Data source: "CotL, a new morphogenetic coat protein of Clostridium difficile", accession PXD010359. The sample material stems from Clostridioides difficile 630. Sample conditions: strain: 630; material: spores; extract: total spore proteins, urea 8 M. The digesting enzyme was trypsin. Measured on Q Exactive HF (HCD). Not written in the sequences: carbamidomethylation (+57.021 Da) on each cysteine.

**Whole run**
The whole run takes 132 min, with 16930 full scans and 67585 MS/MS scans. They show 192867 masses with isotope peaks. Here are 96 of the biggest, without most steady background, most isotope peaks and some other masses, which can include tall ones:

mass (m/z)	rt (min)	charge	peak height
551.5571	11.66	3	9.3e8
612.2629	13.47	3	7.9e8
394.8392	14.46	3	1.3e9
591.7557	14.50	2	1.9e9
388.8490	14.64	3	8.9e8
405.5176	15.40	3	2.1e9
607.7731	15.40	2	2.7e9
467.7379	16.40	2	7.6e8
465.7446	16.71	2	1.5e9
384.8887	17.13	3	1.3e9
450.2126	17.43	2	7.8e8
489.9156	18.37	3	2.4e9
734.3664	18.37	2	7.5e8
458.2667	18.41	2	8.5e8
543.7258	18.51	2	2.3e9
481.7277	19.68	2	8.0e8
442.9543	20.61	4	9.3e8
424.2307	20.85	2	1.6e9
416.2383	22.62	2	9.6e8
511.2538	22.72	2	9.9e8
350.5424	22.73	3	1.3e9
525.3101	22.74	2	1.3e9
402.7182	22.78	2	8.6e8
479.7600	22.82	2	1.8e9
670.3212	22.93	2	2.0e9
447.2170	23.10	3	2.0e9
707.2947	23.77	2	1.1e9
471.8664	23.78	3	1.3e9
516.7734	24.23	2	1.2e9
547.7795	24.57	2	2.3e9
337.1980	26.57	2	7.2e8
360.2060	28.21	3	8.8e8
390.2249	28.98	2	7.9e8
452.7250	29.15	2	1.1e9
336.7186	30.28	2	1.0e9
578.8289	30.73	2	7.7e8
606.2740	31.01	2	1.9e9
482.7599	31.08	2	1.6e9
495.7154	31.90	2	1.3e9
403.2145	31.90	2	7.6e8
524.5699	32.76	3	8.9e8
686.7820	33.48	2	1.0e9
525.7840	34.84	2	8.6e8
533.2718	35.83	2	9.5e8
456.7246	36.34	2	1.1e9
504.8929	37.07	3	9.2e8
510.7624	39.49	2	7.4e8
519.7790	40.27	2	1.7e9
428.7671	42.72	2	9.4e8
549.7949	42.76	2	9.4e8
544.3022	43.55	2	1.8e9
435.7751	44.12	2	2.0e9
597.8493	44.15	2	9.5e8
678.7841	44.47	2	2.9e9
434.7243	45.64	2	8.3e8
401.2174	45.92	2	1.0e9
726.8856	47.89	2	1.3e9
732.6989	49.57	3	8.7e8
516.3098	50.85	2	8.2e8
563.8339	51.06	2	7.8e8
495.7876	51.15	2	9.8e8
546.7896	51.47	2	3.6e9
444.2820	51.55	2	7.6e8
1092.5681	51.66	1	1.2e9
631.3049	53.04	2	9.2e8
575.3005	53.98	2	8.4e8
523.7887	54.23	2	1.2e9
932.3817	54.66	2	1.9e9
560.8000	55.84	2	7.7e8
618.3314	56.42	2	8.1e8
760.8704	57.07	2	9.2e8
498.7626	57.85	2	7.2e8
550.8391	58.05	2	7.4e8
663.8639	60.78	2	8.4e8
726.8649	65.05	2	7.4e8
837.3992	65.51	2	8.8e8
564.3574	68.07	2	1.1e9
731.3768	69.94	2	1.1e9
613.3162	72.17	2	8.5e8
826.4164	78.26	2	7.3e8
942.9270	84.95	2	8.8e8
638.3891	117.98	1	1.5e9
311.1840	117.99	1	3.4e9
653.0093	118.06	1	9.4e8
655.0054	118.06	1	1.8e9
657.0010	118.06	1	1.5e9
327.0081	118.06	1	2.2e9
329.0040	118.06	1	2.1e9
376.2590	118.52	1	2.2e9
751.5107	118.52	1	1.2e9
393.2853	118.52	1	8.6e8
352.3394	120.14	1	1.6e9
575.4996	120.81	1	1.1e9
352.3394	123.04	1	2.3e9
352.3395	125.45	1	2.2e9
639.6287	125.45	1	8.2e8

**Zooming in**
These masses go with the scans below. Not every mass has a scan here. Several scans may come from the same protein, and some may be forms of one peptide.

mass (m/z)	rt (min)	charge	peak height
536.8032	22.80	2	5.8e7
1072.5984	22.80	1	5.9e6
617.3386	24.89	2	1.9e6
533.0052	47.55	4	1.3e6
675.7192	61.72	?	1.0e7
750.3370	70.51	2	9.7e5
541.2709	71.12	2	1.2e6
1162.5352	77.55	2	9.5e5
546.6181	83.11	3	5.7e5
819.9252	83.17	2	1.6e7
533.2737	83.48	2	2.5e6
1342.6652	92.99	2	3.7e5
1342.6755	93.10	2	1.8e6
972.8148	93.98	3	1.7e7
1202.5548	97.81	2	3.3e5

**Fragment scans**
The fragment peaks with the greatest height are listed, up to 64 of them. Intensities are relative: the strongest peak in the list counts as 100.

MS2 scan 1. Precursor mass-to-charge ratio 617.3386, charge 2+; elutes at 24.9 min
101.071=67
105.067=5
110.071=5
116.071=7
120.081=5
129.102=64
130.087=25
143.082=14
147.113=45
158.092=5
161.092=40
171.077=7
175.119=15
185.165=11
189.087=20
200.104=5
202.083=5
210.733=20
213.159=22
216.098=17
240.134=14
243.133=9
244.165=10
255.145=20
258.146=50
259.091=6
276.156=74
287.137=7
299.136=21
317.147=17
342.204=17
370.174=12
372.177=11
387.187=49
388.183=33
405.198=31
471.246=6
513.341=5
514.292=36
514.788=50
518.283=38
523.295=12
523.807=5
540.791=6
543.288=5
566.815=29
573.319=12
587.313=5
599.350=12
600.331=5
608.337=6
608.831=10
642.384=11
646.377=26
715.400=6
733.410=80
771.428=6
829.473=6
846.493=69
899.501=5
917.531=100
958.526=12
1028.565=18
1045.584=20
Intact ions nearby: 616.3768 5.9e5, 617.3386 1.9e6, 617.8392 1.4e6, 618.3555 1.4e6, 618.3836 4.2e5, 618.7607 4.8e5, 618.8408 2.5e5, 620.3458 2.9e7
Annotated peaks: [(101.07, "imm(Q)"), (129.10, "y1-H2O"), (130.09, "y1-NH3"), (147.11, "y1"), (161.09, "a2"), (171.08, "b2-H2O"), (189.09, "b2"), (200.10, "QA internal"), (216.10, "SQ internal"), (243.13, "LE internal"), (258.15, "y2-H2O"), (259.09, "EE internal"), (276.16, "y2"), (287.14, "SQA internal"), (299.14, "b3-H2O"), (317.15, "b3"), (370.17, "b4-H2O"), (372.18, "LEE internal"), (387.19, "y3-H2O"), (388.18, "b4"), (405.20, "y3"), (471.25, "b9-NH3++"), (514.29, "y9-H2O++"), (514.79, "y9-NH3++"), (518.28, "y4"), (523.30, "y9++"), (566.82, "y10++"), (608.34, "parent-H2O++"), (608.83, "parent-NH3++"), (646.38, "y5"), (715.40, "y6-H2O"), (733.41, "y6"), (829.47, "b8"), (846.49, "y7"), (917.53, "y8"), (958.53, "b9"), (1028.57, "y9-NH3"), (1045.58, "y9")]
Best hit: TSQALSKLEEK (0.99)
Protein: Acetyl-coenzyme A carboxylase carboxyl transferase subunit beta (accD, Q187P6)

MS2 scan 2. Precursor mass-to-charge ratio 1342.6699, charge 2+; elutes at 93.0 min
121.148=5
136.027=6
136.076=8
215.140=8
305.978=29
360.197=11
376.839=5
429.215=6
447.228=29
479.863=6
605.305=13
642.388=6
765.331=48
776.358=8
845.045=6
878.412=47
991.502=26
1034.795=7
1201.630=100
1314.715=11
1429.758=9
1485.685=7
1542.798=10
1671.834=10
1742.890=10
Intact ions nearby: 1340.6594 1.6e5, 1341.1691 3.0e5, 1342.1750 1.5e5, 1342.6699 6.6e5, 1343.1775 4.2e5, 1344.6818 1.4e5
Annotated peaks: [(136.08, "imm(Y)"), (215.14, "b2"), (360.20, "y4"), (429.22, "y5-H2O"), (447.23, "y5"), (605.31, "y7"), (765.33, "y8"), (878.41, "y9"), (991.50, "y10"), (1201.63, "y12"), (1314.72, "y13"), (1542.80, "y15"), (1671.83, "y16"), (1742.89, "y17")]
Best hit: ITYSIEYAAENNLPIIICSASGGAR via the M+1 peak (0.99)
Protein: Acetyl-coenzyme A carboxylase carboxyl transferase subunit beta (accD, Q187P6)

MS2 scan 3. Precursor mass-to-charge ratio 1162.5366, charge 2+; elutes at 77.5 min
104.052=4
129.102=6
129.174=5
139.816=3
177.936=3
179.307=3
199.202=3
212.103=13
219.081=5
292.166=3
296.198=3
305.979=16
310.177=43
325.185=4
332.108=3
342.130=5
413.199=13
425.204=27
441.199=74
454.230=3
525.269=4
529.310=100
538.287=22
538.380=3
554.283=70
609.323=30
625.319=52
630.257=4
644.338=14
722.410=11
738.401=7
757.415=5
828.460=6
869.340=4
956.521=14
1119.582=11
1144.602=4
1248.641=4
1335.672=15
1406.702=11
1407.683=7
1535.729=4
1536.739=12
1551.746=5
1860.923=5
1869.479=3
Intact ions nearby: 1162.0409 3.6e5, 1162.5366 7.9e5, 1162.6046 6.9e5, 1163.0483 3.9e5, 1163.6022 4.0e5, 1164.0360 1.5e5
Annotated peaks: no ion series assigned
Best hit: none found

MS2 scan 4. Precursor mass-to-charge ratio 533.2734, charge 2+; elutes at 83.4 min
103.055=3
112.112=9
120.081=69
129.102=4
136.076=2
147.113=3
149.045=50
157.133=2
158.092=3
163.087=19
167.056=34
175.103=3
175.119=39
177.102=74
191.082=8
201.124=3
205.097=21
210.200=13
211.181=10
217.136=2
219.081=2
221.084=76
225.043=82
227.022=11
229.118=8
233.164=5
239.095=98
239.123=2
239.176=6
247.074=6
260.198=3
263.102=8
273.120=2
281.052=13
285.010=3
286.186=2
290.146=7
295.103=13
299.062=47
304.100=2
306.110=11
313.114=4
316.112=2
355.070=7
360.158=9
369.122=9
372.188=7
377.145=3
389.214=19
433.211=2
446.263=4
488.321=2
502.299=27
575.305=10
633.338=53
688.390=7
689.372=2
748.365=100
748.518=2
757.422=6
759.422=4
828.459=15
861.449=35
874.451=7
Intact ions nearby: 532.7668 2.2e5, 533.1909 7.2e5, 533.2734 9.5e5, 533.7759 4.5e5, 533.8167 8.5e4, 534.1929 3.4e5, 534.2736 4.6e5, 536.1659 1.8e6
Annotated peaks: [(120.08, "imm(F)"), (158.09, "y1-NH3"), (175.12, "y1"), (177.10, "a2"), (201.12, "ID-CO internal"), (205.10, "b2"), (219.08, "DM-CO internal"), (229.12, "ID internal"), (247.07, "DM internal"), (273.12, "y2-NH3"), (290.15, "y2"), (360.16, "IDM internal"), (372.19, "y3-NH3"), (389.21, "y3"), (433.21, "b4"), (502.30, "y4"), (633.34, "y5"), (748.37, "y6"), (861.45, "y7")]
Best hit: GFIDMIVDR (0.99)
Protein: Acetyl-coenzyme A carboxylase carboxyl transferase subunit beta (accD, Q187P6)

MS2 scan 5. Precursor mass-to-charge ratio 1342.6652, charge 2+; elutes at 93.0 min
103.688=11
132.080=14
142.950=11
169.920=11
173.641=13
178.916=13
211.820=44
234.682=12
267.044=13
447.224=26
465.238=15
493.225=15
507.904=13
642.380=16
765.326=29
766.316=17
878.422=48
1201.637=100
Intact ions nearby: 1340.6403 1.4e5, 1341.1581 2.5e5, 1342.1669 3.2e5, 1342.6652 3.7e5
Annotated peaks: [(447.22, "y5"), (465.24, "b4"), (765.33, "y8"), (878.42, "y9"), (1201.64, "y12")]
Best hit: ITYSIEYAAEN[Deamidated]NLPIIICSASGGAR (0.30) or ITYSIEYAAENN[Deamidated]LPIIICSASGGAR (0.25)
Protein: Acetyl-coenzyme A carboxylase carboxyl transferase subunit beta (accD, Q187P6), if the peptide is right

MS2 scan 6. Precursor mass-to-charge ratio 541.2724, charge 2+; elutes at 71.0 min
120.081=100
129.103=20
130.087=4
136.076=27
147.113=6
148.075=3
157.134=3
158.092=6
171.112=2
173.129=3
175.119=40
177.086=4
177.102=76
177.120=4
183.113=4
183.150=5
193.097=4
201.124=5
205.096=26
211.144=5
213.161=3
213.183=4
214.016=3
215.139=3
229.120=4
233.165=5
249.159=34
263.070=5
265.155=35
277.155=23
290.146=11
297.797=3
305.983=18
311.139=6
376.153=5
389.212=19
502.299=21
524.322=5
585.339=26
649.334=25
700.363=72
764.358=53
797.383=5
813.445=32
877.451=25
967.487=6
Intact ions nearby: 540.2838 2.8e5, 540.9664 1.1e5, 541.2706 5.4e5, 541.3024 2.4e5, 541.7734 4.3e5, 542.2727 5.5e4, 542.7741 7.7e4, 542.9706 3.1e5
Against scan 4, the neutral mass is about 16.00 Da heavier. Shared peaks include that scan's b2, y1, y2, y3 and y4. Moved by the same mass: scan 4's y5 to 649.33, y6 to 764.36, y7 to 877.45.
Annotated peaks: [(120.08, "imm(F)"), (158.09, "y1-NH3"), (175.12, "y1"), (177.10, "a2"), (201.12, "ID-CO internal"), (205.10, "b2"), (213.16, "IV internal"), (229.12, "ID internal"), (263.07, "DM[Oxidation] internal"), (290.15, "y2"), (376.15, "IDM[Oxidation] internal"), (389.21, "y3"), (502.30, "y4"), (585.34, "y5-CH4SO"), (649.33, "y5"), (700.36, "y6-CH4SO"), (764.36, "y6"), (813.45, "y7-CH4SO"), (877.45, "y7")]
Best hit: GFIDM[Oxidation]IVDR (0.99)
Protein: Acetyl-coenzyme A carboxylase carboxyl transferase subunit beta (accD, Q187P6)

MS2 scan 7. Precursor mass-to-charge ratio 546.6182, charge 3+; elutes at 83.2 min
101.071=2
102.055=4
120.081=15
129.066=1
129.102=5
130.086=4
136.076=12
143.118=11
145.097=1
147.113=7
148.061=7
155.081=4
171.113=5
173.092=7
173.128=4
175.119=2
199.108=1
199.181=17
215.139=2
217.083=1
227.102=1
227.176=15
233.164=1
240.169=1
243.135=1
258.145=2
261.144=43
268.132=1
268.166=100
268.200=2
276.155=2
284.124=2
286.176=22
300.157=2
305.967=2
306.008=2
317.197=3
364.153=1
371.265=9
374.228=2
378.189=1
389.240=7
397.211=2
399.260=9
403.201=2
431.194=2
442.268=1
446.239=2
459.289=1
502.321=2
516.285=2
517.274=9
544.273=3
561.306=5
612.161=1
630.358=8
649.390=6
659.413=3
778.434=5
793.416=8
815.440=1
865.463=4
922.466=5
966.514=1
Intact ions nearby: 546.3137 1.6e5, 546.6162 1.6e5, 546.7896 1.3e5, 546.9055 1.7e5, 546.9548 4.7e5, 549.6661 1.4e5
Annotated peaks: [(101.07, "imm(Q)"), (102.06, "imm(E)"), (120.08, "imm(F)"), (129.10, "y1-H2O"), (130.09, "y1-NH3"), (147.11, "y1"), (258.15, "y2-H2O"), (276.16, "y2"), (389.24, "y3"), (397.21, "b4"), (502.32, "y4"), (516.29, "a5"), (544.27, "b5"), (649.39, "y5"), (778.43, "y6"), (865.46, "y7"), (966.51, "y8")]
Best hit: LPEGFQTSEFLLEK (0.90)
Protein: Acetyl-coenzyme A carboxylase carboxyl transferase subunit beta (accD, Q187P6)
Likely also present: GIEYLAEAAR, charge 2, m/z 546.79; its peaks: b2 171.11, y1 175.12, b3 300.16, y4 446.24, y5 517.27, y6 630.36, y7 793.42, y8 922.47

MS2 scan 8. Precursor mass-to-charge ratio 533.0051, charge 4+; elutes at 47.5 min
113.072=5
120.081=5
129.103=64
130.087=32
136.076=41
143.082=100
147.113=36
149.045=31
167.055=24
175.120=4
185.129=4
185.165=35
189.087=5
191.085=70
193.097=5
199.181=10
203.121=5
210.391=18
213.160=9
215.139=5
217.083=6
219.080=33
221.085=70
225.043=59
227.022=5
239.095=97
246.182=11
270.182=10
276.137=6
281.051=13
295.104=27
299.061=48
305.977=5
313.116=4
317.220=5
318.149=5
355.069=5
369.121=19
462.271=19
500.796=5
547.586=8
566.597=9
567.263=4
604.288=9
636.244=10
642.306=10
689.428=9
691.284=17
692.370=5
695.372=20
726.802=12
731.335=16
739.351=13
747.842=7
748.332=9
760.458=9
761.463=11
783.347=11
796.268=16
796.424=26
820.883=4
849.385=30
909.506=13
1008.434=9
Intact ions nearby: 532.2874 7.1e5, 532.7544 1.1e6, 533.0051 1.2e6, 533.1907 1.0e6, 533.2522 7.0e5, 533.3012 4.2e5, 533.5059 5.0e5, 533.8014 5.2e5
Annotated peaks: no ion series assigned
Best hit: unassigned

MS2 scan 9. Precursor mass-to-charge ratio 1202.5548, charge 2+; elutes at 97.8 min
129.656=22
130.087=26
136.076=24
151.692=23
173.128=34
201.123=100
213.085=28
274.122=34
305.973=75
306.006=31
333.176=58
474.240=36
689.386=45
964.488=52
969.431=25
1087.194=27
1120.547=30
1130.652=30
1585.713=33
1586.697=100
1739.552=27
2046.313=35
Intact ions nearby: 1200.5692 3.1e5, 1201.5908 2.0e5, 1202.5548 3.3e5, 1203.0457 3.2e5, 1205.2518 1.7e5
Annotated peaks: [(130.09, "y1-NH3"), (173.13, "a2"), (201.12, "b2"), (274.12, "IC internal"), (333.18, "y3"), (474.24, "b4"), (689.39, "y7"), (964.49, "y10"), (1585.71, "y15")]
Best hit: TVICVMNPDFMMGSMGSIVGEK via the M+1 peak (0.90)
Protein: Acetyl-coenzyme A carboxylase carboxyl transferase subunit beta (accD, Q187P6)

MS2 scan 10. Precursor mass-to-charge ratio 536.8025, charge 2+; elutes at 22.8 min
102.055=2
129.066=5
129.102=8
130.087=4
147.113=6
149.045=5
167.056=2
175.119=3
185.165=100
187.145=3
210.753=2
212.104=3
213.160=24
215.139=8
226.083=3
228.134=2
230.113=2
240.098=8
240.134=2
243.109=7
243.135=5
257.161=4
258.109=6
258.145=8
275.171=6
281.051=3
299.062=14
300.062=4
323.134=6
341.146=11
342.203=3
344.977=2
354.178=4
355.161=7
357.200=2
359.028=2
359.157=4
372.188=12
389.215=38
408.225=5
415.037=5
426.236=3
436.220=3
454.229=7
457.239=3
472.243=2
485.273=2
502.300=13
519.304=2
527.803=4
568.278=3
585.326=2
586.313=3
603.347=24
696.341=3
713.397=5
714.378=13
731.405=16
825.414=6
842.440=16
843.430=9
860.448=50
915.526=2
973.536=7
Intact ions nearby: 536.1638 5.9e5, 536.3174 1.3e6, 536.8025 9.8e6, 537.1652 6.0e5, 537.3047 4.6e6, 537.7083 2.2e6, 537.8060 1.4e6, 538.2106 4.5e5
Annotated peaks: [(102.06, "imm(E)"), (129.10, "y1-H2O"), (130.09, "y1-NH3"), (147.11, "y1"), (185.17, "a2"), (187.15, "TI-CO internal"), (212.10, "QT-H2O internal"), (213.16, "b2"), (215.14, "TI internal"), (228.13, "IN internal"), (230.11, "QT internal"), (240.10, "EQ-H2O internal"), (243.11, "NQ internal"), (243.14, "IE internal"), (257.16, "y2-H2O"), (258.11, "EQ internal"), (258.15, "y2-NH3"), (275.17, "y2"), (341.15, "EQT-H2O internal"), (342.20, "b3"), (357.20, "y6-H2O++"), (359.16, "EQT internal"), (372.19, "y3-NH3"), (389.22, "y3"), (457.24, "QTIN internal"), (472.24, "IEQT internal"), (485.27, "y4-NH3"), (502.30, "y4"), (527.80, "parent-H2O++"), (603.35, "y5"), (713.40, "y6-H2O"), (714.38, "y6-NH3"), (731.41, "y6"), (842.44, "y7-H2O"), (860.45, "y7"), (973.54, "y8")]
Best hit: VIEQTINQK (0.99)
Protein: Acetyl-coenzyme A carboxylase carboxyl transferase subunit beta (accD, Q187P6)

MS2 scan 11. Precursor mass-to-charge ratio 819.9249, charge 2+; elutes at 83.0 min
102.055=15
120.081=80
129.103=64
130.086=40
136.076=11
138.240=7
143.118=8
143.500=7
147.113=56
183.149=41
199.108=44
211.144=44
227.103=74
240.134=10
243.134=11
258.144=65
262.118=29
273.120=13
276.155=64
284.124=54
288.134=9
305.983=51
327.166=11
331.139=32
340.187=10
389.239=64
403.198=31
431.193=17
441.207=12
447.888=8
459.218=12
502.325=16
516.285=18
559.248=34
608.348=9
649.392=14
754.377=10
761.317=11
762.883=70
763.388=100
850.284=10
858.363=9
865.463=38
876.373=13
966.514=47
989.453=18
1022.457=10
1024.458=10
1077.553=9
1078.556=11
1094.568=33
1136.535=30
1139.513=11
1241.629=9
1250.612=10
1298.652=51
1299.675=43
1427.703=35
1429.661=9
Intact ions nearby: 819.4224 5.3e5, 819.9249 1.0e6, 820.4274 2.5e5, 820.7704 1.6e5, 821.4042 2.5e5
Annotated peaks: [(102.06, "imm(E)"), (120.08, "imm(F)"), (129.10, "y1-H2O"), (130.09, "y1-NH3"), (147.11, "y1"), (183.15, "a2"), (199.11, "PE-CO internal"), (211.14, "b2"), (227.10, "PE internal"), (243.13, "LE internal"), (258.14, "y2-H2O"), (276.16, "y2"), (284.12, "PEG internal"), (340.19, "b3"), (389.24, "y3"), (431.19, "PEGF internal"), (502.33, "y4"), (559.25, "PEGFQ internal"), (649.39, "y5"), (762.88, "y13++"), (763.39, "y13++ 13C"), (865.46, "y7"), (966.51, "y8"), (989.45, "b9"), (1077.55, "y9-NH3"), (1078.56, "y9-NH3 13C"), (1094.57, "y9"), (1136.54, "b10"), (1298.65, "y11"), (1427.70, "y12")]
Best hit: LPEGFQTSEFLLEK via the M+1 peak (0.99)
Protein: Acetyl-coenzyme A carboxylase carboxyl transferase subunit beta (accD, Q187P6)

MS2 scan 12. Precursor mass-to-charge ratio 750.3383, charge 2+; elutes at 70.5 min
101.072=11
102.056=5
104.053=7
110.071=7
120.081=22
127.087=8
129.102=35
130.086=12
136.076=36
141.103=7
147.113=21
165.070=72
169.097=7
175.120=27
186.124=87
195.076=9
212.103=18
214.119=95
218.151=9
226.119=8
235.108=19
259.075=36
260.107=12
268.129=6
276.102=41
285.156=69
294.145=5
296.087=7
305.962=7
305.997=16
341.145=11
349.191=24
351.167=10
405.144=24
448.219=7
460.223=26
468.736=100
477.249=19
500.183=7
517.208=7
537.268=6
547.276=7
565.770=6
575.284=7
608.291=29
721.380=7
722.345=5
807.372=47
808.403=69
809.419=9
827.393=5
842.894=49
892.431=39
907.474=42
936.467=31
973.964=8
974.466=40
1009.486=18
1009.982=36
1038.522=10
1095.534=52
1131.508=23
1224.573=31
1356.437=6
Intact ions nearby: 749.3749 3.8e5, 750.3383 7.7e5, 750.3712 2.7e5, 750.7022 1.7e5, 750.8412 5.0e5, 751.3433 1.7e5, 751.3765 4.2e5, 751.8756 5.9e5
Annotated peaks: [(101.07, "imm(Q)"), (102.06, "imm(E)"), (104.05, "imm(M)"), (129.10, "y1-H2O"), (130.09, "y1-NH3"), (147.11, "y1"), (212.10, "b2-CH4SO"), (218.15, "y2"), (259.08, "b2-NH3"), (276.10, "b2"), (341.15, "b3-CH4SO"), (349.19, "y3"), (405.14, "b3"), (460.22, "y4-NH3"), (477.25, "y4"), (608.29, "y5"), (721.38, "y6"), (808.40, "y7"), (907.47, "y8"), (1038.52, "y9"), (1095.53, "y10"), (1224.57, "y11")]
Best hit: M[Oxidation]QEGMVSLMQMAK (0.99)
Protein: Acetyl-coenzyme A carboxylase carboxyl transferase subunit beta (accD, Q187P6)

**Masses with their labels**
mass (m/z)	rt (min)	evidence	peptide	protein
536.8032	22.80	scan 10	VIEQTINQK	accD
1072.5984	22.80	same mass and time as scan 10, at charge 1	VIEQTINQK	accD
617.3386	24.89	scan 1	TSQALSKLEEK	accD
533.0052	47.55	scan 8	unlabelled	-
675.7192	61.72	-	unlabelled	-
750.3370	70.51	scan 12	M[Oxidation]QEGMVSLMQMAK	accD
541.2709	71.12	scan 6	GFIDM[Oxidation]IVDR	accD
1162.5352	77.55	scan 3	unlabelled	-
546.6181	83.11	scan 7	LPEGFQTSEFLLEK	accD
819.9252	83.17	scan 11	LPEGFQTSEFLLEK via the M+1 peak	accD
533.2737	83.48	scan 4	GFIDMIVDR	accD
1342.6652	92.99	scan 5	ITYSIEYAAEN[Deamidated]NLPIIICSASGGAR (only a guess)	accD, if the peptide is right
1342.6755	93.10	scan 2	ITYSIEYAAENNLPIIICSASGGAR via the M+1 peak	accD
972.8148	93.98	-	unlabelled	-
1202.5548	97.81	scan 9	TVICVMNPDFMMGSMGSIVGEK via the M+1 peak	accD

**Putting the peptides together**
- Scans 1, 2, 4, 6, 7, 9, 10, 11 and 12: 7 peptides of Acetyl-coenzyme A carboxylase carboxyl transferase subunit beta (accD, Q187P6). These scans cover residues 125-195 and 237-268 of its 284 residues. Scan 5 may belong here too.